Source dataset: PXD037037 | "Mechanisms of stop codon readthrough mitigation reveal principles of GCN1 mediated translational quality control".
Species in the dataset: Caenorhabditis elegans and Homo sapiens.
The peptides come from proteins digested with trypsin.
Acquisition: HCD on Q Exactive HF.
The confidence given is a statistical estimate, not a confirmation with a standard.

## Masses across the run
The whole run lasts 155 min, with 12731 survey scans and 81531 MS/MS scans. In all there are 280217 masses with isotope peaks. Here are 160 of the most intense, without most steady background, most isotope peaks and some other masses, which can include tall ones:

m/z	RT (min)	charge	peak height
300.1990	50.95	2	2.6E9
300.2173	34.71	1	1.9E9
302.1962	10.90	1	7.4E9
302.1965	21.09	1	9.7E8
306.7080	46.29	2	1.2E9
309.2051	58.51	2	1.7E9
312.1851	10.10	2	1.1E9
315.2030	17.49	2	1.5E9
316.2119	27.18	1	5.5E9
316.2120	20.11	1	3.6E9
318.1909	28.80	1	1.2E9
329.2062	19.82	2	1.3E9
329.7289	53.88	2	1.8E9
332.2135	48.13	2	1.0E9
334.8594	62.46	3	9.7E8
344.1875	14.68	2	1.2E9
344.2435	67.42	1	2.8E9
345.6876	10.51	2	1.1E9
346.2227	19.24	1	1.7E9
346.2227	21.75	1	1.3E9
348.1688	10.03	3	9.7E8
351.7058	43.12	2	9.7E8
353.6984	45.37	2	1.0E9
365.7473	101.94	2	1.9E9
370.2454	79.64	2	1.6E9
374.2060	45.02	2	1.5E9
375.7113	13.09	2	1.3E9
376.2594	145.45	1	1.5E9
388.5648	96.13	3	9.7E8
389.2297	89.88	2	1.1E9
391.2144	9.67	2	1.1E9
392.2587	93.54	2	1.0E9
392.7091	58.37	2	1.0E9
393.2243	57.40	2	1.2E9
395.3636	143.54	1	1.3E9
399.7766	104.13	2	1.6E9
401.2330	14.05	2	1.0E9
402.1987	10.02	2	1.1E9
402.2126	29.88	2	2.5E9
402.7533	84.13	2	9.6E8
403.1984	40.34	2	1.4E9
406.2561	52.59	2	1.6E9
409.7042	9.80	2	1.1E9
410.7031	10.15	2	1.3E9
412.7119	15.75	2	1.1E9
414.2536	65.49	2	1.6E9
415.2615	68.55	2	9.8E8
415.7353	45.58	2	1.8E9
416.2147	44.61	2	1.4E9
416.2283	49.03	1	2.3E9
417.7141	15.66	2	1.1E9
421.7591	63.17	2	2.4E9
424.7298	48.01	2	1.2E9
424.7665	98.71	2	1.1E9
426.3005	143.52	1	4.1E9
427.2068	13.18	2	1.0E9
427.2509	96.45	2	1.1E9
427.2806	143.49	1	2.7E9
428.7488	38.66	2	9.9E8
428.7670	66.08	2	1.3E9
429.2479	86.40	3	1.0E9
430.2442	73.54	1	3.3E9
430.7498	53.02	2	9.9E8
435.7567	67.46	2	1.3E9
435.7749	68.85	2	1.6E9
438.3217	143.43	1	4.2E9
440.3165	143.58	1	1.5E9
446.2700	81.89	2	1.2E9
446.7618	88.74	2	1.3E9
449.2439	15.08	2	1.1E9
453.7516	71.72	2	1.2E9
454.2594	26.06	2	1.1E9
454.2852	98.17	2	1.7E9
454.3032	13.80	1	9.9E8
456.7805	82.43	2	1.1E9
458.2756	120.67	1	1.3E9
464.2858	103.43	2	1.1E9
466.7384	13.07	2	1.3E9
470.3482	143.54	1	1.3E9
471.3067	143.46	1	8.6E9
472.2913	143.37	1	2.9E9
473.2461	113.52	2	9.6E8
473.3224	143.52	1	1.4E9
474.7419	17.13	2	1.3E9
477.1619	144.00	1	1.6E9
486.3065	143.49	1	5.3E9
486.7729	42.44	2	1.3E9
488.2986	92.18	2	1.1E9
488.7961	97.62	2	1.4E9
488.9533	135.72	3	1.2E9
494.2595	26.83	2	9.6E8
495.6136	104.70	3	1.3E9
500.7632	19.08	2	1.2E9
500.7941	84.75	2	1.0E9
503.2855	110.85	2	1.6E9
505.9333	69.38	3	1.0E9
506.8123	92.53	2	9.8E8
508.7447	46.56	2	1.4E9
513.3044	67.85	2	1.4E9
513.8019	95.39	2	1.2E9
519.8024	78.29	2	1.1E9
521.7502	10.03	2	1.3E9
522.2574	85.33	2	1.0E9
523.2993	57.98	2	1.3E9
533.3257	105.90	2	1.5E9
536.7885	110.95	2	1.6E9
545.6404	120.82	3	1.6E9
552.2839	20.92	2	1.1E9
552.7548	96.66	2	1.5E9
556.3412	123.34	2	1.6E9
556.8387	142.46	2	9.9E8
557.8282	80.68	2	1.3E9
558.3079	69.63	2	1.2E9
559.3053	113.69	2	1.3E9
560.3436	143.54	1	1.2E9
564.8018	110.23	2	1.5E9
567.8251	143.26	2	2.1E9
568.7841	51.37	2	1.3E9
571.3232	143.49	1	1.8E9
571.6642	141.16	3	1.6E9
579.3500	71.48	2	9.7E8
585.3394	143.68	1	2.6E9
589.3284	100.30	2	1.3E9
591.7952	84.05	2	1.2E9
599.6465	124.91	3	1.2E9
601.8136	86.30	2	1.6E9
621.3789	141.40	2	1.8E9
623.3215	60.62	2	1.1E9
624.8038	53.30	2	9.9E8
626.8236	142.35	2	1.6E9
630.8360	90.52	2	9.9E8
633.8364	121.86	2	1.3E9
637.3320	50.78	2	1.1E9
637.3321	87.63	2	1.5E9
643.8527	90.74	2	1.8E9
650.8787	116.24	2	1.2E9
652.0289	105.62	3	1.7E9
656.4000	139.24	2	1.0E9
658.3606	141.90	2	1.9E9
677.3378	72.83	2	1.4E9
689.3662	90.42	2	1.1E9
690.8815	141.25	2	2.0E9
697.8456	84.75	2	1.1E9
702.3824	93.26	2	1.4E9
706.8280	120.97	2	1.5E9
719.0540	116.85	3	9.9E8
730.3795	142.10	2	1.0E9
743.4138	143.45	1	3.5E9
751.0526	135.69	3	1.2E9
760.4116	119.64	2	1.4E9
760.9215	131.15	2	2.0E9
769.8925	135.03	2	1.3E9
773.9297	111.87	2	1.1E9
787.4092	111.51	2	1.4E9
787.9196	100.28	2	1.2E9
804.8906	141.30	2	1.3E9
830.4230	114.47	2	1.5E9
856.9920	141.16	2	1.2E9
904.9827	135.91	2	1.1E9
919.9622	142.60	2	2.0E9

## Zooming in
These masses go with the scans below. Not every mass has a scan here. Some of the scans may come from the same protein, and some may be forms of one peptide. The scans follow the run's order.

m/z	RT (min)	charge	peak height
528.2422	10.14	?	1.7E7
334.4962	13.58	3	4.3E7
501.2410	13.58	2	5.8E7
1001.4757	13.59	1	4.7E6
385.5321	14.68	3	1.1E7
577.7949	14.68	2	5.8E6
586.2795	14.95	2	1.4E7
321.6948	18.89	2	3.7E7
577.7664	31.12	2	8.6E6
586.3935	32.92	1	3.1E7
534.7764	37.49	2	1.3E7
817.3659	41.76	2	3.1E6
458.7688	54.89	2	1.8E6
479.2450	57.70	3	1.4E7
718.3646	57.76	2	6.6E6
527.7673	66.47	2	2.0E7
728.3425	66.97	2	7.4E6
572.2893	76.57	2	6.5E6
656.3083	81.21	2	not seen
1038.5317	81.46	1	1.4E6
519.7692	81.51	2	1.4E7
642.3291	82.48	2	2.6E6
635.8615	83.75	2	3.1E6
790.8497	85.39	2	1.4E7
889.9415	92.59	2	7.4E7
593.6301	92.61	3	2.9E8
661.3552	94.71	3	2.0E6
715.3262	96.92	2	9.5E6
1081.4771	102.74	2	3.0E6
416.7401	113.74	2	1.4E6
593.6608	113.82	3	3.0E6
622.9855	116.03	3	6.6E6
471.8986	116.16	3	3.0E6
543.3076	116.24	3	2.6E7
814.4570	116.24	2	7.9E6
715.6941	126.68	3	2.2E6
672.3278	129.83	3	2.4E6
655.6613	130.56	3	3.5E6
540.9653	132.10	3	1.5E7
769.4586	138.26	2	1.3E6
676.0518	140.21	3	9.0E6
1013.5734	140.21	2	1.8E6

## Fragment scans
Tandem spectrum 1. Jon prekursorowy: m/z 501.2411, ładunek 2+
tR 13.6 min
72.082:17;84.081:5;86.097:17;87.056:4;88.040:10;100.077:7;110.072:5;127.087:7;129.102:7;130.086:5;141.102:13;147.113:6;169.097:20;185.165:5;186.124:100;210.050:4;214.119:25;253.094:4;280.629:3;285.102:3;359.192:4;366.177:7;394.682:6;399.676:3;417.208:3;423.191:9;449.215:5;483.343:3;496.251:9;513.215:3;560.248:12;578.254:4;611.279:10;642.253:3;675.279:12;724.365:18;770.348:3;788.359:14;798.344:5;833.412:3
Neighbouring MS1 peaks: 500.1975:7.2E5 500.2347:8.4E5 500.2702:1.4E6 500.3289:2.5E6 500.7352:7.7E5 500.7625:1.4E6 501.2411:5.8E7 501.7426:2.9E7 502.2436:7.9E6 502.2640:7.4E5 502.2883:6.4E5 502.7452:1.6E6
Candidates, best first: {"NVIDHM[+15.9949]EK": 0.99}
Source protein: Translationally-controlled tumor protein homolog (tct-1, Q93573)
Matched peaks:
a(2)	186.124
b(2)	214.119
y(6)-CH4SO	724.365
imm. V	72.082
imm. L/I	86.097
y(6)	788.359
y(5)	675.279
y(4)	560.248
imm. D	88.040
y(5)-CH4SO	611.279
y(4)-CH4SO	496.251
y(3)	423.191
y(1)-H2O	129.102
int IDH	366.177
y(1)	147.113
y(6)²⁺	394.682
imm. H	110.072
imm. K-NH3	84.081
y(1)-NH3	130.086
a(1)	87.056
y(3)-CH4SO	359.192
int DH	253.094
y(6)-H2O	770.348
int HM[+15.9949]	285.102
int IDHM[+15.9949]	513.215
y(4)²⁺	280.629

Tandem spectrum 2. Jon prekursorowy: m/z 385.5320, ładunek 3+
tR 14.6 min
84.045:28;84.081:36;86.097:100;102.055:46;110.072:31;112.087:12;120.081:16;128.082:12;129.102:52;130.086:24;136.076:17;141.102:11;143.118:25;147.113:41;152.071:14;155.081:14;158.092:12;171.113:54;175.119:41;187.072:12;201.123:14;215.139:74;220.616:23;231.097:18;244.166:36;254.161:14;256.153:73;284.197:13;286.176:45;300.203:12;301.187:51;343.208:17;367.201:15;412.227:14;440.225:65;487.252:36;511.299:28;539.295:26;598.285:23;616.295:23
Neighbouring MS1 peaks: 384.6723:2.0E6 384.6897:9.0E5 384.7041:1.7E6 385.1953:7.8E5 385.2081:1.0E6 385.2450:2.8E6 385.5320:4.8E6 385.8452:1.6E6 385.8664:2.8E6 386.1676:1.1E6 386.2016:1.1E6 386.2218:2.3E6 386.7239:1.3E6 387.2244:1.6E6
Candidates, best first: {"PREGVEGEGPK": 0.99}
Source protein: ATP-dependent RNA helicase glh-1 (glh-1, P34689)
Matched peaks:
b(4)	440.225
y(1)-H2O	129.102
y(3)	301.187
imm. E	102.055
y(1)	147.113
y(2)	244.166
imm. K-NH3	84.081
y(5)	487.252
imm. E-H2O	84.045
a(5)	511.299
b(5)	539.295
y(1)-NH3	130.086
b(4)²⁺	220.616
y(6)	616.295
y(6)-H2O	598.285
b(2)	254.161
a(4)	412.227
imm. R-NH3	112.087

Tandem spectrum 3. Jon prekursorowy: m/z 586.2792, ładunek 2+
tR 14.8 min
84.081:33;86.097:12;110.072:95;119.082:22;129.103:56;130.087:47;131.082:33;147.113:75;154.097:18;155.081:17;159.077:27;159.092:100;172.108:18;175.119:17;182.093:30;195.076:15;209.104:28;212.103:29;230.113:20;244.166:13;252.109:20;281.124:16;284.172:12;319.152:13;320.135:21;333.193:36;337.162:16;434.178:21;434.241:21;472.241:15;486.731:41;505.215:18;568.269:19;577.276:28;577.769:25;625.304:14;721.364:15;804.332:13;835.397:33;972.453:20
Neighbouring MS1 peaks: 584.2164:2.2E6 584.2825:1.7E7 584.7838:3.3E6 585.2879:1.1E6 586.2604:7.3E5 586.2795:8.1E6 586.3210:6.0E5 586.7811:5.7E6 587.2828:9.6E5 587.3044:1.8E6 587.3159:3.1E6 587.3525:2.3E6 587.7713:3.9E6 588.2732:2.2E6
Candidates, best first: {"QAHNASETWK": 0.99}
Source protein: Cytochrome c oxidase subunit 6A, mitochondrial (cox-6A, Q20779)
Matched peaks:
imm. W	159.092
imm. H	110.072
y(1)	147.113
y(1)-H2O	129.103
y(1)-NH3	130.087
y(8)²⁺	486.731
y(2)	333.193
int AS-CO	131.082
imm. K-NH3	84.081
y(7)	835.397
b(2)-H2O	182.093
prec-H2O²⁺	577.276
int AH	209.104
int AS	159.077
prec-NH3²⁺	577.769
b(3)-NH3	320.135
b(4)-NH3	434.178
y(3)	434.241
int HN	252.109
y(8)	972.453
b(5)-NH3	505.215
a(2)	172.108
b(3)	337.162
b(3)-H2O	319.152

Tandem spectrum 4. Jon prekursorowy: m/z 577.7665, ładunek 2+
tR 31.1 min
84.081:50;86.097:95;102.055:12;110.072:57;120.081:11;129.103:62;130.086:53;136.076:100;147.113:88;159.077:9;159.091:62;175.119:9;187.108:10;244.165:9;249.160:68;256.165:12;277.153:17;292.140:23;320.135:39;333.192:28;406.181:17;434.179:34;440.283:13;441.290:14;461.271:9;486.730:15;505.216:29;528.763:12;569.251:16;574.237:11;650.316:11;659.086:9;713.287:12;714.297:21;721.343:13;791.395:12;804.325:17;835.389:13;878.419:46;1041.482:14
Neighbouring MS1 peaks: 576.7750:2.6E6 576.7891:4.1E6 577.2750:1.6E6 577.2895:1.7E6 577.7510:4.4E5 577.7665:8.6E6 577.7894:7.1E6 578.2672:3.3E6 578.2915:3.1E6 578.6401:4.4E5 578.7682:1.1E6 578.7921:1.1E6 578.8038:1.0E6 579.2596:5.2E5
Compared with scan 3, this peptide measures about 17.03 Da lighter. The peaks in common include that scan's y(1), y(2), y(7) and y(8)²⁺. Shifted by that mass: scan 3's b(3) to 320.135.
Candidates, best first: {"[-17.0265]-QAHNASETWK": 0.99}
Source protein: Cytochrome c oxidase subunit 6A, mitochondrial (cox-6A, Q20779)
Matched peaks:
y(1)	147.113
imm. W	159.091
y(1)-H2O	129.103
imm. H	110.072
y(1)-NH3	130.086
imm. K-NH3	84.081
b(3)	320.135
b(4)	434.179
b(5)	505.216
y(2)	333.192
a(3)	292.140
b(8)-H2O	804.325
a(4)	406.181
prec-NH3²⁺	569.251
y(8)²⁺	486.730
y(7)	835.389
y(6)	721.343
imm. E	102.055
b(6)-H2O	574.237
y(5)	650.316
int AS	159.077

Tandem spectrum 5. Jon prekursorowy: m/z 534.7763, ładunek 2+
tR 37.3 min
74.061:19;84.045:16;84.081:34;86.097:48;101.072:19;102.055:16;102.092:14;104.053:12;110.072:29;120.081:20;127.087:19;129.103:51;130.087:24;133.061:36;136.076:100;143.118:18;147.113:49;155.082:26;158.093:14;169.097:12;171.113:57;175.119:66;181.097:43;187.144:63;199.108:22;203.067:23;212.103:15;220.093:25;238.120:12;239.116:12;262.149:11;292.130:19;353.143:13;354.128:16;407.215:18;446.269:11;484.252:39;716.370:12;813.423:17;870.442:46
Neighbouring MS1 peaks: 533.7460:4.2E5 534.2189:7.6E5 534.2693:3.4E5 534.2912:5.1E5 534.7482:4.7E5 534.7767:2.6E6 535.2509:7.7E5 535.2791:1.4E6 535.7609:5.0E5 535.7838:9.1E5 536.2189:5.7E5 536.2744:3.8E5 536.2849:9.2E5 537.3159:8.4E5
Candidates, best first: {"TPGSGAGEKHK": 0.80}
Source protein: Protein NPAT (NPAT, Q14207, Homo sapiens), if the peptide is right
Matched peaks:
a(2)	171.113
y(1)-H2O	129.103
y(1)	147.113
y(9)	870.442
b(2)-H2O	181.097
y(10)²⁺	484.252
imm. K-NH3	84.081
imm. H	110.072
y(1)-NH3	130.087
b(2)	199.108
a(1)	74.061
y(8)²⁺	407.215
y(8)	813.423
imm. E-H2O	84.045
imm. E	102.055
b(3)-H2O	238.120

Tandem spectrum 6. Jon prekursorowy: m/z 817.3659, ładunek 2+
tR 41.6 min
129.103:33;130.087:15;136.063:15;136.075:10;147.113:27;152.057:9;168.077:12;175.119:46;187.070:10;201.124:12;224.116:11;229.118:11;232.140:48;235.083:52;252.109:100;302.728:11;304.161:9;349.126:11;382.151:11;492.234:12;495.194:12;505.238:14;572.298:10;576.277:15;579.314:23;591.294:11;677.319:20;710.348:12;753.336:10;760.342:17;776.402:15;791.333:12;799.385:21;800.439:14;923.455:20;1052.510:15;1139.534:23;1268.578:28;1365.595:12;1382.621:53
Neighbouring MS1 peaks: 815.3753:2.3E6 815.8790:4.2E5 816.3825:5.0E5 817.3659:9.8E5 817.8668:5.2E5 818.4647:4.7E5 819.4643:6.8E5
Candidates, best first: {"NHNESEFVTAGTDGR": 0.99}
Source protein: U3 small nucleolar RNA-associated protein 13 C-terminal domain-containing protein (CELE_Y53C12B.1, O18215)
Matched peaks:
b(2)	252.109
y(13)	1382.621
b(2)-NH3	235.083
y(2)	232.140
y(1)	175.119
y(12)	1268.578
y(11)	1139.534
y(9)	923.455
y(7)	677.319
y(14)²⁺	760.342
y(10)	1052.510
y(6)	576.277
y(5)	505.238
b(4)	495.194
int VT	201.124
y(13)-NH3	1365.595
b(3)-NH3	349.126
a(2)	224.116

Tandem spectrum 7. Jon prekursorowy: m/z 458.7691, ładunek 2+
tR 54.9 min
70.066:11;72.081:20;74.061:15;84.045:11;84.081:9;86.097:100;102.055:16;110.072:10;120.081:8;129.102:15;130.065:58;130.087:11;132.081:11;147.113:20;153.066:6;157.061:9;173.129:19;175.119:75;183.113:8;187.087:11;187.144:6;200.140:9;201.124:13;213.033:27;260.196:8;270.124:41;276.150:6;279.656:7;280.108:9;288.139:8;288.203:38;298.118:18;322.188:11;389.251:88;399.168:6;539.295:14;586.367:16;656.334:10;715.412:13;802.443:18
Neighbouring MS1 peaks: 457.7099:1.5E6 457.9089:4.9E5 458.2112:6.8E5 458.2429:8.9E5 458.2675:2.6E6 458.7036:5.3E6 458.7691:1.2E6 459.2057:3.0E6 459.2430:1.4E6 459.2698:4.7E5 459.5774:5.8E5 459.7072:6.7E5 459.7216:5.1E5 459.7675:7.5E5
Candidates, best first: {"LSEAQLVR with an M+1 precursor": 0.98}
Source protein: Coiled-coil domain-containing protein 51 (CELE_ZC477.3, H2KZ70)
Matched peaks:
imm. L/I	86.097
y(1)	175.119
imm. V	72.081
a(2)	173.129
y(7)	802.443
y(5)	586.367
imm. E	102.055
y(6)	715.412
b(2)	201.124
imm. E-H2O	84.045
b(2)-H2O	183.113

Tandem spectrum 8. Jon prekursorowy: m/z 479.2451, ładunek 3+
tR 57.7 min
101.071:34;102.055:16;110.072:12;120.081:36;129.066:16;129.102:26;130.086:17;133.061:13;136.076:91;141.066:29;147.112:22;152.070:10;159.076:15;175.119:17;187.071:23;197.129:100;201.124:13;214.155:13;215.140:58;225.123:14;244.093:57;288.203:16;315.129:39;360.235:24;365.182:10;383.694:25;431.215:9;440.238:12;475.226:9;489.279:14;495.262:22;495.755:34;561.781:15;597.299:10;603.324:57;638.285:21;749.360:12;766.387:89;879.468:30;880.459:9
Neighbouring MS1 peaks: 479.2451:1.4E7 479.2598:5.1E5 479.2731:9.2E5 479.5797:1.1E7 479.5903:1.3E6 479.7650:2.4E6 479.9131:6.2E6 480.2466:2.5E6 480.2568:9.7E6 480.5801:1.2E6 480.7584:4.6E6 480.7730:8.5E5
Candidates, best first: {"ELADQIYNEGRK": 0.99}
Source protein: ATP-dependent RNA helicase glh-1 (glh-1, P34689) (or a close relative)
Matched peaks:
imm. Y	136.076
y(6)	766.387
a(2)	215.140
int DQ	244.093
y(5)	603.324
int ADQ	315.129
imm. Q	101.071
y(8)-NH3²⁺	495.755
y(7)	879.468
y(1)-H2O	129.102
y(6)²⁺	383.694
y(3)	360.235
int AD	187.071
y(1)	147.112
y(8)-H2O²⁺	495.262
y(1)-NH3	130.086
a(1)	102.055
y(9)²⁺	561.781
int AD-CO	159.076
y(4)	489.279
b(2)-H2O	225.123
y(7)²⁺	440.238
y(6)-NH3	749.360
y(10)²⁺	597.299

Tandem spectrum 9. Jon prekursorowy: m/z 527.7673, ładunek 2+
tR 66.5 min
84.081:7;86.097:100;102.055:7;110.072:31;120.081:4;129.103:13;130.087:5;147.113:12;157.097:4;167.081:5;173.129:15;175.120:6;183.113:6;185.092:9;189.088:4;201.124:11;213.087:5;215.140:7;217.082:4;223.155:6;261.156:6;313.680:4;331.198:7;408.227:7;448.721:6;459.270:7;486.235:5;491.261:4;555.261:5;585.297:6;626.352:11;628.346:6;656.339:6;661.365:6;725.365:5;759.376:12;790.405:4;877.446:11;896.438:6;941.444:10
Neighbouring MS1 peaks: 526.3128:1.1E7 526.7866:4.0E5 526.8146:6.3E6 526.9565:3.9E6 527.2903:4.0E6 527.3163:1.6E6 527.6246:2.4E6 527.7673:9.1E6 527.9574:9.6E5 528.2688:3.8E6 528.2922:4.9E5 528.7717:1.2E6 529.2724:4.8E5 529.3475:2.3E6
Candidates, best first: {"ISEGLM[+15.9949]FNK": 0.99}
Source protein: ATP-dependent RNA helicase glh-1 (glh-1, P34689) (or a close relative)
Matched peaks:
imm. L/I	86.097
a(2)	173.129
y(1)-H2O	129.103
y(1)	147.113
b(2)	201.124
y(8)-CH4SO	877.446
y(8)	941.444
y(3)	408.227
imm. K-NH3	84.081
imm. E	102.055
y(2)	261.156
y(6)-CH4SO	661.365
b(2)-H2O	183.113
y(1)-NH3	130.087
y(4)	555.261
y(6)	725.365
int SE-CO	189.088
y(4)-CH4SO	491.261
imm. F	120.081
int SE	217.082

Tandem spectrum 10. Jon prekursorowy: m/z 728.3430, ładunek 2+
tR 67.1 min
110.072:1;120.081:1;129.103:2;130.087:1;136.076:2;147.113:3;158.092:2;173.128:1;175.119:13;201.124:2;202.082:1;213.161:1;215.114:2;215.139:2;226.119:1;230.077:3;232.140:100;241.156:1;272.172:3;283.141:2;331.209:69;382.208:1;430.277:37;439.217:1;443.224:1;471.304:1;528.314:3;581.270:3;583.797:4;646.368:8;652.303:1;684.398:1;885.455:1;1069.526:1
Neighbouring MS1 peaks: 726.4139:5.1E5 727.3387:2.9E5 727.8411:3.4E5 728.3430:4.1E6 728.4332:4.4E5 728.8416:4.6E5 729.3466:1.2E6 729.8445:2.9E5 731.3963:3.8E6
Candidates, best first: {"NDSSVEVDAVYEK with an M+1 precursor": 0.25}
Source protein: leucine--tRNA ligase (lars-2, Q23511), if the peptide is right
Matched peaks:
b(2)	230.077
y(1)	147.113
y(1)-H2O	129.103
imm. Y	136.076
y(3)	439.217
y(1)-NH3	130.087
a(2)	202.082

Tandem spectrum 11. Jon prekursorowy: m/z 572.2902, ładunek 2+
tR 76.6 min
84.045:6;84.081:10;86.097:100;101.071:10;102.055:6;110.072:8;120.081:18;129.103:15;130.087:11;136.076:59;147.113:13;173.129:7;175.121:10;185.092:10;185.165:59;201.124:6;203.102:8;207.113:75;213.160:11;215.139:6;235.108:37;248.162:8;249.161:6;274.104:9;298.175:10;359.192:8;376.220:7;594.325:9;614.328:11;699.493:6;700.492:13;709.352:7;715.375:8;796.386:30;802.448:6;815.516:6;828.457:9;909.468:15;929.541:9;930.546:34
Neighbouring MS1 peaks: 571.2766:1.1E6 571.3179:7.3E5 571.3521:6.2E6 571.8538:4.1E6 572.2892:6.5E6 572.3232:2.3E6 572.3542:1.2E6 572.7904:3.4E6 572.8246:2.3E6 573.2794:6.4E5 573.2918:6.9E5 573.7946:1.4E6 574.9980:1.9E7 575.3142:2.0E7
Candidates, best first: {"AYISDAFQTK": 0.99}
Source protein: Probable prefoldin subunit 5 (pfd-5, Q21993)
Matched peaks:
imm. L/I	86.097
a(2)	207.113
imm. Y	136.076
b(2)	235.108
y(7)	796.386
imm. F	120.081
y(1)-H2O	129.103
y(8)	909.468
y(1)	147.113
y(1)-NH3	130.087
imm. Q	101.071
imm. K-NH3	84.081
int SDA	274.104
y(5)	594.325
y(2)	248.162
y(3)-NH3	359.192
y(6)	709.352
y(3)	376.220
int IS-CO	173.129
imm. Q-NH3	84.045
int IS	201.124

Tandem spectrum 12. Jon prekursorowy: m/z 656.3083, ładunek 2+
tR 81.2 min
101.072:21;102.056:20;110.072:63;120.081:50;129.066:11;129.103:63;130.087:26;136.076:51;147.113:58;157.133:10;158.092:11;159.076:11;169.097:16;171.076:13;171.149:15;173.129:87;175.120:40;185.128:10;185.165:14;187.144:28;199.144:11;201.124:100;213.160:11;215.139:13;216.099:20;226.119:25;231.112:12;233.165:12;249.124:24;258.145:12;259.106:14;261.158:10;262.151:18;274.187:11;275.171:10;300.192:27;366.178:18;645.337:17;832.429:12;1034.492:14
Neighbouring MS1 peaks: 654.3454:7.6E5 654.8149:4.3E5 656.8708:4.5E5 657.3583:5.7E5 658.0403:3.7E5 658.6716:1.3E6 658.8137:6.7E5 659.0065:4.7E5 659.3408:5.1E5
Candidates, best first: {"EFGSSASPEMLR with an M+1 precursor": 0.65, "VSSYSGGGGGGRDR": 0.10}
Another sequence also explains some of the peaks.
Source protein: TOG domain-containing protein (CELE_F54A3.2, Q9N4J7), if the peptide is right
Matched peaks (first sequence):
imm. F	120.081
y(1)	175.120
a(2)	249.124
a(1)	102.056
y(5)	645.337
y(10)	1034.492
b(2)-H2O	259.106
y(1)-NH3	158.092

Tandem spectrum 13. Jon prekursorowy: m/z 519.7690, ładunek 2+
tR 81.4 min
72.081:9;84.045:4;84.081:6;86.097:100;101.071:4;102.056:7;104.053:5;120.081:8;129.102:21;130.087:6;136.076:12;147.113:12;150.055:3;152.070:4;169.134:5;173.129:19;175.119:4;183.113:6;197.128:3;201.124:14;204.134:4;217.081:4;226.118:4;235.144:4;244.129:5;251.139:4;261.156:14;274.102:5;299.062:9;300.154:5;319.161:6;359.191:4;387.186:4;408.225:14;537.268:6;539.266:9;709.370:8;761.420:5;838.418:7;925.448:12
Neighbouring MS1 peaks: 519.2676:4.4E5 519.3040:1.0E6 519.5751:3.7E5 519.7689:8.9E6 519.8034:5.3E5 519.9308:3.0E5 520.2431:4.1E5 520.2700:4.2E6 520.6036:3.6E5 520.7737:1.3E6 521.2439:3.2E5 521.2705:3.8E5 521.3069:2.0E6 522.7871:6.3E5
Compared with scan 9, this peptide measures about 16.00 Da lighter. Recurring here: scan 9's b(2), y(1), y(2) and y(3). Shifted by that mass: that scan's y(4) to 539.266, y(6) to 709.370, y(8) to 925.448.
Candidates, best first: {"ISEGLMFNK": 0.99}
Source protein: ATP-dependent RNA helicase glh-1 (glh-1, P34689) (or a close relative)
Matched peaks:
imm. L/I	86.097
y(1)-H2O	129.102
a(2)	173.129
y(3)	408.225
b(2)	201.124
y(2)	261.156
y(1)	147.113
y(8)	925.448
y(4)	539.266
imm. F	120.081
y(6)	709.370
imm. E	102.056
y(7)	838.418
imm. K-NH3	84.081
y(1)-NH3	130.087
b(2)-H2O	183.113
int SEG	274.102
int EGL	300.154
imm. M	104.053
y(2)-NH3	244.129
imm. E-H2O	84.045
b(4)	387.186
int SE	217.081
a(4)	359.191

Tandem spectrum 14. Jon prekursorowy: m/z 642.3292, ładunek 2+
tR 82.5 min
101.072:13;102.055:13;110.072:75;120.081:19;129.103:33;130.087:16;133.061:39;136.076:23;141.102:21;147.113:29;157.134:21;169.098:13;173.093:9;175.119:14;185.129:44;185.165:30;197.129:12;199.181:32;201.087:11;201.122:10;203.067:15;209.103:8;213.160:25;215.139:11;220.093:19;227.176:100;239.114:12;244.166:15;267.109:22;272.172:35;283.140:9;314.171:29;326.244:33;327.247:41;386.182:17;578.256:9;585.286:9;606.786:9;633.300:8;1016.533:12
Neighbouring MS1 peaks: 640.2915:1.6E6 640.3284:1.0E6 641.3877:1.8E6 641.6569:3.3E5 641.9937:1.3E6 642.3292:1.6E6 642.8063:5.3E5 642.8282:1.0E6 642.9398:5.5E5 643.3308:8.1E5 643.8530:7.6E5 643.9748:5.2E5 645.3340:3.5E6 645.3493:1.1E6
Candidates, best first: none found

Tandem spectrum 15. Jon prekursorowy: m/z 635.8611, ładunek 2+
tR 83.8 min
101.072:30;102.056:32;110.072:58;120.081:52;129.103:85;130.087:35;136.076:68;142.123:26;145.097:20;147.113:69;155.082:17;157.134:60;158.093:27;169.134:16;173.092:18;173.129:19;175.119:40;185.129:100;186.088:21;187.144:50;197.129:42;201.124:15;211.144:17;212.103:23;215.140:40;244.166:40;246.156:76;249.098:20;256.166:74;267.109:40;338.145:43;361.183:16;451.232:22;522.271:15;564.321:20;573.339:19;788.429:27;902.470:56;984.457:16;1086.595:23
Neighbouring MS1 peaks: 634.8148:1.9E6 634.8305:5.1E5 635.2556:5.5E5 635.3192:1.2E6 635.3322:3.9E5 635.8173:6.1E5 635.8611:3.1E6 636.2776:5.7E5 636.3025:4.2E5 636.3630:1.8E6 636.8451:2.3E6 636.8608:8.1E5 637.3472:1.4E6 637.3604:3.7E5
Candidates, best first: {"IAAINSQIVDAR": 0.99}
Source protein: leucine--tRNA ligase (lars-2, Q23511)
Matched peaks:
b(2)	185.129
y(2)	246.156
b(3)	256.166
a(2)	157.134
y(8)	902.470
y(1)	175.119
imm. Q	101.072
y(7)	788.429
y(1)-NH3	158.093
y(10)	1086.595
y(5)	573.339
y(3)	361.183

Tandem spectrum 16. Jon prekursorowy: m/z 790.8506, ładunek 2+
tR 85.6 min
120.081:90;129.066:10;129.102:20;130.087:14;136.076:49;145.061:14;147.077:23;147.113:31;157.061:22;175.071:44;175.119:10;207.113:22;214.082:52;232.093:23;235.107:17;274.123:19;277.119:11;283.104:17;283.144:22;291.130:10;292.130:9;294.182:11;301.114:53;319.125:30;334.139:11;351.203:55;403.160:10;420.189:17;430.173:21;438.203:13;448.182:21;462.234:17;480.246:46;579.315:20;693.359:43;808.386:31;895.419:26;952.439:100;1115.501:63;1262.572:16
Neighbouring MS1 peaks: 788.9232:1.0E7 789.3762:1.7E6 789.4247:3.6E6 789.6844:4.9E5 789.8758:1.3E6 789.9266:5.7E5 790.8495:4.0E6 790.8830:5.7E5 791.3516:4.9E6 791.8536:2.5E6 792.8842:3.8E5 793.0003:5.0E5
Candidates, best first: {"SSGSFYGSN[+0.9840]NVEGFK": 0.90, "SSGSFYGSNN[+0.9840]VEGFK": 0.05}
Localization is not certain.
Source protein: Cytochrome c oxidase subunit 6A, mitochondrial (cox-6A, Q20779)
Matched peaks (first sequence):
y(9)	952.439
imm. F	120.081
y(10)	1115.501
y(3)	351.203
b(4)-H2O	301.114
b(3)-H2O	214.082
imm. Y	136.076
y(4)	480.246
b(2)	175.071
y(6)	693.359
y(1)	147.113
y(7)	808.386
b(4)	319.125
y(8)	895.419
b(3)	232.093
a(2)	147.077
int SF-CO	207.113
b(2)-H2O	157.061
b(5)-H2O	448.182
y(1)-H2O	129.102
y(5)	579.315
int SF	235.107
y(4)-H2O	462.234
y(11)	1262.572
y(1)-NH3	130.087
int SG	145.061
y(2)	294.182
int EGF	334.139
a(4)	291.130
int GSF	292.130

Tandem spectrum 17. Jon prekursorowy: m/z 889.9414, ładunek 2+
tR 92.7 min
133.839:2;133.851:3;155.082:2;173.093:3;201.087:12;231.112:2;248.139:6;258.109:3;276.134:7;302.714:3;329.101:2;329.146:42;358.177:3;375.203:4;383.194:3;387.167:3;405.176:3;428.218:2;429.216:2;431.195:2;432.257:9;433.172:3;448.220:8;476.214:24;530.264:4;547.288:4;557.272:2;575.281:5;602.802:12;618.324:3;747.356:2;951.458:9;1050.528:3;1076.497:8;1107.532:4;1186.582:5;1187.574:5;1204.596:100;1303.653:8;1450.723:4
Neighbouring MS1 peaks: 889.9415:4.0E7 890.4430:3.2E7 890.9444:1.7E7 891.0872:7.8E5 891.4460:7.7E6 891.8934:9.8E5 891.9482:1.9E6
Candidates, best first: {"AEQFVPGVGFEADREK": 0.99}
Source protein: Cytochrome c oxidase subunit 6A, mitochondrial (cox-6A, Q20779)
Matched peaks:
y(11)	1204.596
b(3)	329.146
b(4)	476.214
b(2)	201.087
y(11)²⁺	602.802
y(8)	951.458
y(3)	432.257
a(4)	448.220
y(12)	1303.653
int QF	276.134
int QF-CO	248.139
y(11)-NH3	1187.574
y(11)-H2O	1186.582
b(5)	575.281
int QFV	375.203
y(4)-NH3	530.264
y(13)	1450.723
y(10)	1107.532
y(4)	547.288
int EQ	258.109
y(5)	618.324
int EQF-H2O	387.167
a(2)	173.093
y(9)	1050.528
int EQF	405.176
b(5)-H2O	557.272
y(6)	747.356
int PG	155.082

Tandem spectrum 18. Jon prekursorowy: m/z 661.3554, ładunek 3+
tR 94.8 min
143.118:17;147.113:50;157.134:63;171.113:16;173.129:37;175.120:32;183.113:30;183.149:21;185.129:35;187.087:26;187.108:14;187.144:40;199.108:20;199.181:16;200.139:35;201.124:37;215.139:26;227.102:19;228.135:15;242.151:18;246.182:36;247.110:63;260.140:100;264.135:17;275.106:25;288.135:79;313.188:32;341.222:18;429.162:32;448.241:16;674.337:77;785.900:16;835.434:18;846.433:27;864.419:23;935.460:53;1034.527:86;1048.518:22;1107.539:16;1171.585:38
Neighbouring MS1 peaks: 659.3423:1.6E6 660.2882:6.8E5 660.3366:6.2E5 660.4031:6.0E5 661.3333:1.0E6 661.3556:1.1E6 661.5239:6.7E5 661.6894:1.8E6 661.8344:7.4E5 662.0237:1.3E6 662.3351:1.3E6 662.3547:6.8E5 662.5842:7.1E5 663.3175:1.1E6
Candidates, best first: {"ALQVDGVKPTDALPESDVK": 0.90}
Source protein: Coiled-coil domain-containing protein 51 (CELE_ZC477.3, H2KZ70)
Matched peaks:
y(6)	674.337
a(2)	157.134
y(1)	147.113
y(11)	1171.585
y(2)	246.182
b(2)	185.129
int PESD	429.162
b(3)	313.188
y(16)²⁺	835.434
y(15)²⁺	785.900
y(4)	448.241

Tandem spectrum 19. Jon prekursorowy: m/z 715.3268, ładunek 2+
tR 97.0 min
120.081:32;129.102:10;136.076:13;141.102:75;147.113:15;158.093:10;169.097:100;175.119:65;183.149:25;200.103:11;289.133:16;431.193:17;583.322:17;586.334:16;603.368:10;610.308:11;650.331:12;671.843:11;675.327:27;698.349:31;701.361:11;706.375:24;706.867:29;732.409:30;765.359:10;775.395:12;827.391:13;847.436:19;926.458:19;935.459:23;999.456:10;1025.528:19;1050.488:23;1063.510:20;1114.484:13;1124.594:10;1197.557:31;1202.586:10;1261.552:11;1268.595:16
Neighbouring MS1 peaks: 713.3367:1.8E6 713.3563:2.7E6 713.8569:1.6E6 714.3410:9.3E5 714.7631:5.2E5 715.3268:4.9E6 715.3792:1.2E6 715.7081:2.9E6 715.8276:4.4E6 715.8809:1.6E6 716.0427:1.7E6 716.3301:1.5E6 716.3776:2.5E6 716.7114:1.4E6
Candidates, best first: {"PAFDSFDQSIM[+15.9949]R": 0.99}
Source protein: Heat shock protein 110 (hsp-110, Q05036)
Matched peaks:
b(2)	169.097
a(2)	141.102
y(1)	175.119
imm. F	120.081
y(10)-CH4SO	1197.557
y(8)-CH4SO	935.459
y(9)-CH4SO	1050.488
b(4)	431.193
y(11)-CH4SO	1268.595
y(5)-CH4SO	586.334
y(9)	1114.484
y(5)	650.331
y(6)-CH4SO	701.361
y(10)	1261.552
y(6)	765.359
y(1)-NH3	158.093
y(8)	999.456

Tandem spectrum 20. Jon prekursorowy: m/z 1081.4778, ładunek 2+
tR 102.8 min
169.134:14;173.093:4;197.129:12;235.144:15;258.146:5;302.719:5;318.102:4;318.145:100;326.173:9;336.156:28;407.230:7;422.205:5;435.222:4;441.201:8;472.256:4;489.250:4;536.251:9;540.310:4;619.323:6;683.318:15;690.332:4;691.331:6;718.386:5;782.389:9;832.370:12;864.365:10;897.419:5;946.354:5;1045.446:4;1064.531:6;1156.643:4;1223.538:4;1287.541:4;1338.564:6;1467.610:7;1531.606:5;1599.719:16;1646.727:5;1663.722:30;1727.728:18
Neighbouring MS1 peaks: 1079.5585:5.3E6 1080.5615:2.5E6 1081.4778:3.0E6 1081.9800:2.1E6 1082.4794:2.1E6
Candidates, best first: {"ATYVPVEDNM[+15.9949]EDVFNM[+15.9949]QK": 0.99}
Source protein: ATP-dependent RNA helicase glh-1 (glh-1, P34689)
Matched peaks:
b(3)-H2O	318.145
y(14)-CH4SO	1663.722
b(3)	336.156
y(14)	1727.728
y(5)	683.318
int VP-CO	169.134
y(14)-CH4SO²⁺	832.370
int VP	197.129
y(14)²⁺	864.365
y(6)	782.389
int PVE	326.173
y(4)	536.251
int PVED	441.201
a(4)	407.230
y(12)-CH4SO	1467.610
y(5)-CH4SO	619.323
y(11)-CH4SO	1338.564
y(7)	897.419
y(3)	422.205
y(2)-NH3	258.146
y(12)	1531.606
y(6)-CH4SO	718.386
b(2)	173.093
b(4)	435.222
y(10)-CH4SO	1223.538
y(10)	1287.541

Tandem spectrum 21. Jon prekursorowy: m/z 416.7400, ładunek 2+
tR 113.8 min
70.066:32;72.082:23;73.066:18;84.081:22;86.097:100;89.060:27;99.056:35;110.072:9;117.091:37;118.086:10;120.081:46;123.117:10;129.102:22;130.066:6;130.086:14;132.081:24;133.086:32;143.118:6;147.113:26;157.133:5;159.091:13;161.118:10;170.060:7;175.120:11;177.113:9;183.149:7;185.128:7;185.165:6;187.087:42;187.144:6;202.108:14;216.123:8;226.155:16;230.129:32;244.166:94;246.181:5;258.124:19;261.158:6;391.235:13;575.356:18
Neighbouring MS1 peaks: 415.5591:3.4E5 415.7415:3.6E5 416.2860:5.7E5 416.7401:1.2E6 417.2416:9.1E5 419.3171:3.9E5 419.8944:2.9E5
Candidates, best first: {"AWALFPK": 0.98}
Source protein: Protein arginine methyltransferase NDUFAF7 homolog, mitochondrial (ZK1128.1, Q09644)
Matched peaks:
imm. L/I	86.097
y(2)	244.166
imm. F	120.081
imm. P	70.066
a(2)	230.129
y(1)	147.113
imm. K-NH3	84.081
y(1)-H2O	129.102
b(2)	258.124
y(5)	575.356
y(2)-H2O	226.155
y(1)-NH3	130.086
y(3)	391.235
imm. W	159.091
int AL	185.128
int LF	261.158
int AL-CO	157.133

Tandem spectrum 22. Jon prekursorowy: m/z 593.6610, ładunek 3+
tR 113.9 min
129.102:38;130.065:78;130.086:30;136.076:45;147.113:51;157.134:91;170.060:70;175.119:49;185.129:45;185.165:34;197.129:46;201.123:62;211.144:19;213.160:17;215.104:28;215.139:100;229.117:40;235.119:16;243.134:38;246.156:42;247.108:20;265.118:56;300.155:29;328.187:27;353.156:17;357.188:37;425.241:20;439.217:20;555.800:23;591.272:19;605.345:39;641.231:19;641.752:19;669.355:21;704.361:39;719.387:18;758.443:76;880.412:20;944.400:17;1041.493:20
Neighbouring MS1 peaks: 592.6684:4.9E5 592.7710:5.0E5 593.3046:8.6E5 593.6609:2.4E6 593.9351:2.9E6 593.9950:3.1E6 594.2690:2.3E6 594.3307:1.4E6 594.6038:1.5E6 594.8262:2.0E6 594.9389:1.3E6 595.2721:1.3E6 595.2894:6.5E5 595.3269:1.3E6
Candidates, best first: {"ELVDLVTNHPSVQSLK": 0.90}
Source protein: Fe2OG dioxygenase domain-containing protein (alkb-8, Q9U3P9)
Matched peaks:
a(2)	215.139
y(7)	758.443
y(1)	147.113
b(2)	243.134
y(1)-H2O	129.102
y(1)-NH3	130.086
int LVD	328.187
y(10)²⁺	555.800
b(4)-H2O	439.217
y(13)²⁺	719.387
int TNH	353.156

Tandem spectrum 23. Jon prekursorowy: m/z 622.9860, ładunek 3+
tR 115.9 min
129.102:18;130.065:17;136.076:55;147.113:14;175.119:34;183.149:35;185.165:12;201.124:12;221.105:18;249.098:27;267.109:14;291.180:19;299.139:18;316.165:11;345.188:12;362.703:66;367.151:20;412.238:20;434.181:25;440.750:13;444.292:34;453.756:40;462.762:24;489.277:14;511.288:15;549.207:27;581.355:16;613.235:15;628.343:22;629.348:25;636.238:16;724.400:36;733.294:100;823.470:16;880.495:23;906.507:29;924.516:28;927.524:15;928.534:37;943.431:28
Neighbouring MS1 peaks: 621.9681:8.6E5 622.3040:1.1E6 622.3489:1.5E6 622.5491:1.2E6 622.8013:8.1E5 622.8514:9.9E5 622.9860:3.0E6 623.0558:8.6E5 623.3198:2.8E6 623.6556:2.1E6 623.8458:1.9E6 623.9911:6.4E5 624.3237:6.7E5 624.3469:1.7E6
Candidates, best first: no reliable match

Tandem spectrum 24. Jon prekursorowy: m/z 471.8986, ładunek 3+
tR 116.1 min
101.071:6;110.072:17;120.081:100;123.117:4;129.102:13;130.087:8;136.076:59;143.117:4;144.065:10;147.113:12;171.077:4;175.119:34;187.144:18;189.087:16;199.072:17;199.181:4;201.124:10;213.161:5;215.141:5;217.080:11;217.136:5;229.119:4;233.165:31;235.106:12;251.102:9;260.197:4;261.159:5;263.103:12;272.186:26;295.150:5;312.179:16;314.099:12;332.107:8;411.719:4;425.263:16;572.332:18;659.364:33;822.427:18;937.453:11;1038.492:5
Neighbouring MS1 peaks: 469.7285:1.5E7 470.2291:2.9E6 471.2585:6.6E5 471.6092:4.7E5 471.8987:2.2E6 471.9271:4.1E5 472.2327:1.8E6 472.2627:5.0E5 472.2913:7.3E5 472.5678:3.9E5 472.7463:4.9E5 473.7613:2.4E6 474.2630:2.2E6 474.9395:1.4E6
Candidates, best first: {"LFDTDYSFLHR": 0.99}
Source protein: Similarity (CELE_Y110A7A.15, H2KZ41)
Matched peaks:
imm. F	120.081
imm. Y	136.076
y(1)	175.119
y(5)	659.364
a(2)	233.165
y(4)	572.332
y(6)	822.427
imm. H	110.072
y(2)	312.179
y(3)	425.263
int FD	263.103
int SF	235.106
int DTD-H2O	314.099
y(7)	937.453
int YS	251.102
int DTD	332.107
y(2)-NH3	295.150
b(2)	261.159
y(6)²⁺	411.719

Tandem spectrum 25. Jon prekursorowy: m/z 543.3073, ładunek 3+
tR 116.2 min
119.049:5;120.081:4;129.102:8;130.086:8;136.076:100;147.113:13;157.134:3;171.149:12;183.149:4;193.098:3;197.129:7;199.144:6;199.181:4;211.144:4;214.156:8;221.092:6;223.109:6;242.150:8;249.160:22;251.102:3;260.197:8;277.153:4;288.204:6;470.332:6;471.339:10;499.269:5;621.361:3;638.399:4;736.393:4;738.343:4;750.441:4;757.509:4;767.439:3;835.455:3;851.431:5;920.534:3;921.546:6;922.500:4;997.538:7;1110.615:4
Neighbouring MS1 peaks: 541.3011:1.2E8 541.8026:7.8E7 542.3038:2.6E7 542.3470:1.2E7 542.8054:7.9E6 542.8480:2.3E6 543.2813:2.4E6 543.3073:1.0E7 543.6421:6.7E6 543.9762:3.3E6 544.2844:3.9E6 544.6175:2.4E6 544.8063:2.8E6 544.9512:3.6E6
Candidates, best first: {"YLQLLTEEHQIIK": 0.99}
Source protein: Coiled-coil domain-containing protein 51 (CELE_ZC477.3, H2KZ70)
Matched peaks:
imm. Y	136.076
a(2)	249.160
y(1)	147.113
y(1)-H2O	129.102
y(2)	260.197
int LQ	242.150
y(1)-NH3	130.086
int LQ-CO	214.156
y(8)	997.538
y(8)²⁺	499.269
y(9)	1110.615
b(2)	277.153
y(5)	638.399
y(6)	767.439

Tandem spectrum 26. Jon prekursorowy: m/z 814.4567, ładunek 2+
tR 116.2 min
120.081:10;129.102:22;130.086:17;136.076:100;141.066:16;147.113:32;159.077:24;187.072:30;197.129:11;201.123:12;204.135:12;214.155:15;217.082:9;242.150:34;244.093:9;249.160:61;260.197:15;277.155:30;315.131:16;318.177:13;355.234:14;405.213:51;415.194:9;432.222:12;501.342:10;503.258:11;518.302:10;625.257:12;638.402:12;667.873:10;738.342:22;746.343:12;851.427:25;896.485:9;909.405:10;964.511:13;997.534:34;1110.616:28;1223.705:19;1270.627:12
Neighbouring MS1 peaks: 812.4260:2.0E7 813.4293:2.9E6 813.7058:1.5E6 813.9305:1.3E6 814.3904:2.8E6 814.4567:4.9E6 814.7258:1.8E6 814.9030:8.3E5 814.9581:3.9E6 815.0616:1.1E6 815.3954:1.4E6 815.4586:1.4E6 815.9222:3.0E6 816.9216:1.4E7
Same neutral mass as scan 25, at another charge and at about the same time. Recurring here: scan 25's b(2), y(1), y(2), y(5), y(8) and y(9).
Candidates, best first: {"YLQLLTEEHQIIK": 0.99}
Source protein: Coiled-coil domain-containing protein 51 (CELE_ZC477.3, H2KZ70)
Matched peaks:
imm. Y	136.076
a(2)	249.160
b(3)	405.213
int LQ	242.150
y(8)	997.534
y(1)	147.113
b(2)	277.155
y(9)	1110.616
y(1)-H2O	129.102
y(10)	1223.705
y(1)-NH3	130.086
y(2)	260.197
int LQ-CO	214.155
int LQL	355.234
y(5)	638.402
b(4)	518.302
y(11)-NH3²⁺	667.873
y(4)	501.342
y(7)	896.485

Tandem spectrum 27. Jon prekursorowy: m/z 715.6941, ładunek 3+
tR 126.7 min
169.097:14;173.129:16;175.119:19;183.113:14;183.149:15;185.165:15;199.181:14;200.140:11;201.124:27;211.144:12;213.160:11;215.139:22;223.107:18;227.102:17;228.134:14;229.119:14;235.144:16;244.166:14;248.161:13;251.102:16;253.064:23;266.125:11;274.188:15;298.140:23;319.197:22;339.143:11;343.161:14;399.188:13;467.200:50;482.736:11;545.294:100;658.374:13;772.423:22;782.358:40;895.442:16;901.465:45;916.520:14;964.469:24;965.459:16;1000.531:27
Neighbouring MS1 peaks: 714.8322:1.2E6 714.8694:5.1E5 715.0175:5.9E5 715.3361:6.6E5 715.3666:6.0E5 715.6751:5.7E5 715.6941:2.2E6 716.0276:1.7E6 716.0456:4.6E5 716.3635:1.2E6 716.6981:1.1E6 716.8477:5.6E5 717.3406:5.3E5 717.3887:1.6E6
Candidates, best first: {"NSHQPFAISYVENLPEATK": 0.99}
Source protein: Fe2OG dioxygenase domain-containing protein (alkb-8, Q9U3P9)
Matched peaks:
y(5)	545.294
b(4)	467.200
y(8)	901.465
b(7)	782.358
int IS	201.124
y(9)	1000.531
b(9)-H2O	964.469
int PEA	298.140
y(3)	319.197
y(7)	772.423
int SY-CO	223.107
int PE	227.102
int IS-CO	173.129
b(8)	895.442
int SY	251.102
int LP-CO	183.149
int IS-H2O	183.113
int VEN	343.161
int NL	228.134
int VE	229.119
y(2)	248.161
int PEAT	399.188
y(6)	658.374
int LP	211.144
int NL-CO	200.140
int HQ	266.125
b(3)	339.143
b(9)-H2O²⁺	482.736

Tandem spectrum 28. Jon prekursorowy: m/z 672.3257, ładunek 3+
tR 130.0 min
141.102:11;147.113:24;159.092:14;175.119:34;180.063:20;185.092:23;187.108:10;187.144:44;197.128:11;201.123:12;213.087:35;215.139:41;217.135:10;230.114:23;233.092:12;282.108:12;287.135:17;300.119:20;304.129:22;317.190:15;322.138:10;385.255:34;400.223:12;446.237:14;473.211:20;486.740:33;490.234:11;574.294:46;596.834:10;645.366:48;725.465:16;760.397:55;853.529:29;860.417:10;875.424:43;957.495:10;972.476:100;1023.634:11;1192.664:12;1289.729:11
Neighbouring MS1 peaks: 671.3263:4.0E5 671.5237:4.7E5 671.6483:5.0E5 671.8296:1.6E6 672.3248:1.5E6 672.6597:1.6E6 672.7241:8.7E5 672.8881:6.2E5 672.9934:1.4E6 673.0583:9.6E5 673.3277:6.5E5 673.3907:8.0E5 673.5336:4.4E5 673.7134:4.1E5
Candidates, best first: {"QTLM[+15.9949]FSATFPDSVQEAAR": 0.99}
Source protein: ATP-dependent RNA helicase glh-1 (glh-1, P34689) (or a close relative)
Matched peaks:
y(9)	972.476
y(7)	760.397
y(5)	574.294
int TL-CO	187.144
y(8)	875.424
int TL	215.139
b(2)-NH3	213.087
y(1)	175.119
y(9)²⁺	486.740
b(2)	230.114
int PDS	300.119
b(4)-NH3	473.211
y(3)	317.190
y(4)	446.237
int PDS-H2O	282.108
int TL-H2O	197.128
b(4)	490.234
int SV	187.108

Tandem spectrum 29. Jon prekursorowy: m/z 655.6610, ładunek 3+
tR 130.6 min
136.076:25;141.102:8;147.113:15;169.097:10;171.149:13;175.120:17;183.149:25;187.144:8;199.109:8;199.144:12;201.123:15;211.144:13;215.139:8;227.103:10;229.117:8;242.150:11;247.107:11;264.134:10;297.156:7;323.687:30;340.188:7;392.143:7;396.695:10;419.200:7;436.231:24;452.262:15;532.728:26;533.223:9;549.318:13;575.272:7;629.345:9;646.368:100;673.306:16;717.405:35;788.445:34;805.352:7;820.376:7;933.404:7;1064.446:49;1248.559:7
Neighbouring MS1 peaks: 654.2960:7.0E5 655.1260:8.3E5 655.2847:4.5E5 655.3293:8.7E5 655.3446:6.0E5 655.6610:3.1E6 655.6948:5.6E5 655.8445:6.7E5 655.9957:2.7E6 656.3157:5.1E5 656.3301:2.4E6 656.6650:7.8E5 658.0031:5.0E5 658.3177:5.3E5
Candidates, best first: {"MQRQEFEDLAAPIFNR": 0.99}
Source protein: Heat shock protein 110 (hsp-110, Q05036)
Matched peaks:
y(5)	646.368
b(8)	1064.446
y(6)	717.405
y(7)	788.445
y(5)²⁺	323.687
b(8)²⁺	532.728
int PI-CO	183.149
y(3)	436.231
y(1)	175.120
b(5)	673.306
int DL-CO	201.123
int PI	211.144
y(4)	549.318
int AP	169.097
y(5)-NH3	629.345
int AP-CO	141.102
int DL	229.117
int FED	392.143
y(3)-NH3	419.200
b(6)	820.376
b(10)	1248.559

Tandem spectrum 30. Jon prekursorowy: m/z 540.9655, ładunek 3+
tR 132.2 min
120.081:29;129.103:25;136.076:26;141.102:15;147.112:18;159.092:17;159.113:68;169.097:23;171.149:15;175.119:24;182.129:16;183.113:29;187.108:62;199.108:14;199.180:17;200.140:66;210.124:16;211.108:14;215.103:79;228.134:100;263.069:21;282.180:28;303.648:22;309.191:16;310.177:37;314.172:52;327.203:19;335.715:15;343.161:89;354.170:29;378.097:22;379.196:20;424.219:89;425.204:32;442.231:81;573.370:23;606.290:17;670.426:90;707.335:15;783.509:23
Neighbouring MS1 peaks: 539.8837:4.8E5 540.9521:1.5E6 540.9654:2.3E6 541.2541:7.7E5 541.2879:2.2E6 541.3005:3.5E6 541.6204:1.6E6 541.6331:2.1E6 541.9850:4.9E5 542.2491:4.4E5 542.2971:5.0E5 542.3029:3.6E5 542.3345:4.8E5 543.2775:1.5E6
Candidates, best first: {"TPEELHMLPAITLR": 0.90}
Source protein: Transmembrane protein (tag-280, Q9U3J2)
Matched peaks:
y(6)	670.426
b(6)²⁺	354.170
y(1)	175.119
y(7)	783.509
y(5)	573.370
y(6)-NH3²⁺	327.203
y(6)²⁺	335.715
b(6)	707.335
b(2)	199.108

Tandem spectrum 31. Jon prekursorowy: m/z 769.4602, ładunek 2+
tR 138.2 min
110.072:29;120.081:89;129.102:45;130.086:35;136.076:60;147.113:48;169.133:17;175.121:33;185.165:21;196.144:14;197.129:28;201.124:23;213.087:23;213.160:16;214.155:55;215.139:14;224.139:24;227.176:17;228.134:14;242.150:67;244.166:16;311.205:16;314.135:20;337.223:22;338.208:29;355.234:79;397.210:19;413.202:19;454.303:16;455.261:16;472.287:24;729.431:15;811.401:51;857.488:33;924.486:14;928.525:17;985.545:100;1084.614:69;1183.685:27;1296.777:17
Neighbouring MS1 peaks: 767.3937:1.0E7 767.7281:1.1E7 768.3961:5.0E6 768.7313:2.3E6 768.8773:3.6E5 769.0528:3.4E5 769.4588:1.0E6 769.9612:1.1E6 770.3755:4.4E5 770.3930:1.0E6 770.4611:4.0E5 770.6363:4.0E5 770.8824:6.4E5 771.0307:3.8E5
Candidates, best first: {"QLLVVGAGASGLPSIR": 0.99}
Source protein: Flavin-containing monooxygenase (fmo-5, G5ED43)
Matched peaks:
y(11)	985.545
b(3)	355.234
y(12)	1084.614
b(2)	242.150
a(2)	214.155
y(1)	175.121
y(9)	857.488
b(3)-NH3	338.208
y(13)	1183.685
y(4)	472.287
b(2)-H2O	224.139
int SI	201.124
b(3)-H2O	337.223
int LV-CO	185.165
y(10)	928.525
y(14)	1296.777
int LL	227.176
b(4)	454.303
y(4)-NH3	455.261
int LV	213.160
y(7)	729.431
int VGA	228.134

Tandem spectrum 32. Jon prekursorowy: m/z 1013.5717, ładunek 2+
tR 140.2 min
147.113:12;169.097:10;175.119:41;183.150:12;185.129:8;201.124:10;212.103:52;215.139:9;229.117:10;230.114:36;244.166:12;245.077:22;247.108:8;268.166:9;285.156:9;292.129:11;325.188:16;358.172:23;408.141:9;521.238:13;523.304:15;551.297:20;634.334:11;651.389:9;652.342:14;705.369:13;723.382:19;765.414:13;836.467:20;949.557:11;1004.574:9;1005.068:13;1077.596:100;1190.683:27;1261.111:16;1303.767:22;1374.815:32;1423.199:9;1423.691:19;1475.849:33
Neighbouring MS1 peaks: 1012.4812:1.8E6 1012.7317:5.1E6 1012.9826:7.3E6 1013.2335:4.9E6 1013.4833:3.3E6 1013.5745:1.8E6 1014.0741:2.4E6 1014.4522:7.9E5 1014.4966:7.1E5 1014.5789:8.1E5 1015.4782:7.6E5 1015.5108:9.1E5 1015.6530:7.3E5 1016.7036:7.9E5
Candidates, best first: {"IATAGHTALIPLSESLYIR": 0.90}
Source protein: Probable prefoldin subunit 5 (pfd-5, Q21993)
Matched peaks:
y(9)	1077.596
int TAG-H2O	212.103
y(1)	175.119
int TAG	230.114
y(13)	1475.849
y(12)	1374.815
y(10)	1190.683
y(11)	1303.767
b(9)	836.467
b(6)	551.297
b(8)	723.382
a(6)	523.304
b(7)	652.342
prec-NH3²⁺	1005.068
b(8)-H2O	705.369
b(10)	949.557
b(7)-H2O	634.334
int LS	201.124
prec-H2O²⁺	1004.574
y(5)	651.389
b(3)-H2O	268.166
b(2)	185.129

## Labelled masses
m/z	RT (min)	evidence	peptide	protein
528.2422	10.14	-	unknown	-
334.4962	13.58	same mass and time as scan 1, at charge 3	NVIDHM[+15.9949]EK	tct-1
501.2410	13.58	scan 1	NVIDHM[+15.9949]EK	tct-1
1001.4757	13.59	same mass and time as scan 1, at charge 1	NVIDHM[+15.9949]EK	tct-1
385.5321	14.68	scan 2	PREGVEGEGPK	glh-1
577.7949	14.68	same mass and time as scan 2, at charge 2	PREGVEGEGPK	glh-1
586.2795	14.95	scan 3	QAHNASETWK	cox-6A
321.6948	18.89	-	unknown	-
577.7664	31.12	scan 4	[-17.0265]-QAHNASETWK	cox-6A
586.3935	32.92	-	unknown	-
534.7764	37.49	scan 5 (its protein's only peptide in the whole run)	TPGSGAGEKHK (uncertain)	NPAT, if the peptide is right (rests on one peptide)
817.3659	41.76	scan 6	NHNESEFVTAGTDGR	U3 small nucleolar RNA-associated protein 13 C-terminal domain-containing protein (O18215)
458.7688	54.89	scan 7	LSEAQLVR with an M+1 precursor	Coiled-coil domain-containing protein 51 (H2KZ70)
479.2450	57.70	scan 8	ELADQIYNEGRK	glh-1 (or a close relative)
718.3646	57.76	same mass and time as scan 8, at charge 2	ELADQIYNEGRK	glh-1 (or a close relative)
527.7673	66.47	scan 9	ISEGLM[+15.9949]FNK	glh-1 (or a close relative)
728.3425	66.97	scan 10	NDSSVEVDAVYEK with an M+1 precursor (only a guess)	lars-2, if the peptide is right
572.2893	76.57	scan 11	AYISDAFQTK	pfd-5
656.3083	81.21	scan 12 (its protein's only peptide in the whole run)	EFGSSASPEMLR with an M+1 precursor (uncertain)	TOG domain-containing protein (Q9N4J7), if the peptide is right (rests on one peptide)
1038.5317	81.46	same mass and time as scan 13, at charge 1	ISEGLMFNK	glh-1 (or a close relative)
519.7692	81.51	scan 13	ISEGLMFNK	glh-1 (or a close relative)
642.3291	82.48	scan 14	unknown	-
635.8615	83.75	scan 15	IAAINSQIVDAR	lars-2
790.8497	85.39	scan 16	SSGSFYGSN[+0.9840]NVEGFK (site uncertain)	cox-6A
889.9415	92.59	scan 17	AEQFVPGVGFEADREK	cox-6A
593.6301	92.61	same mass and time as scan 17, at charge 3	AEQFVPGVGFEADREK	cox-6A
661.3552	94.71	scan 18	ALQVDGVKPTDALPESDVK	Coiled-coil domain-containing protein 51 (H2KZ70)
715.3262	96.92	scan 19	PAFDSFDQSIM[+15.9949]R	hsp-110
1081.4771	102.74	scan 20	ATYVPVEDNM[+15.9949]EDVFNM[+15.9949]QK	glh-1
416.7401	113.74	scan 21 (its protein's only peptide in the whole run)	AWALFPK	ZK1128.1 (rests on one peptide)
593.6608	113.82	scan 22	ELVDLVTNHPSVQSLK	alkb-8
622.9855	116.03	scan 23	unknown	-
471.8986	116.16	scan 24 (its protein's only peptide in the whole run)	LFDTDYSFLHR	Similarity (H2KZ41) (rests on one peptide)
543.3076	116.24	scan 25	YLQLLTEEHQIIK	Coiled-coil domain-containing protein 51 (H2KZ70)
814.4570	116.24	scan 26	YLQLLTEEHQIIK	Coiled-coil domain-containing protein 51 (H2KZ70)
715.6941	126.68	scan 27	NSHQPFAISYVENLPEATK	alkb-8
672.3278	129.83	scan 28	QTLM[+15.9949]FSATFPDSVQEAAR	glh-1 (or a close relative)
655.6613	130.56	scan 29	MQRQEFEDLAAPIFNR	hsp-110
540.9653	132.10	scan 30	TPEELHMLPAITLR	tag-280
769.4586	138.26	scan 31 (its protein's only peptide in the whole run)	QLLVVGAGASGLPSIR	fmo-5 (rests on one peptide)
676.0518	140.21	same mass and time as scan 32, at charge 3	IATAGHTALIPLSESLYIR	pfd-5
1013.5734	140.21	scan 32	IATAGHTALIPLSESLYIR	pfd-5

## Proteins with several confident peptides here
- Scans 2, 8, 9, 13, 20 and 28: 5 peptides of ATP-dependent RNA helicase glh-1 (glh-1, P34689). These scans cover residues 283-320, 429-440 and 530-547 of its 763 residues. 3 of the peptides could also come from a close relative.
- Scans 3, 4, 16 and 17: 3 peptides of Cytochrome c oxidase subunit 6A, mitochondrial (cox-6A, Q20779). These scans cover residues 20-34, 43-52 and 112-127 of its 128 residues.
- Scans 7, 18, 25 and 26: 3 peptides of Coiled-coil domain-containing protein 51 (CELE_ZC477.3, H2KZ70). These scans cover residues 62-69, 100-112 and 218-236 of its 330 residues.
- Scans 11 and 32: 2 peptides of Probable prefoldin subunit 5 (pfd-5, Q21993). These scans cover residues 58-76 and 132-141 of its 152 residues.
- Scans 19 and 29: 2 peptides of Heat shock protein 110 (hsp-110, Q05036). These scans cover residues 303-318 and 656-667 of its 776 residues.
- Scans 22 and 27: 2 peptides of Fe2OG dioxygenase domain-containing protein (alkb-8, Q9U3P9). These scans cover residues 114-132 and 155-170 of its 591 residues.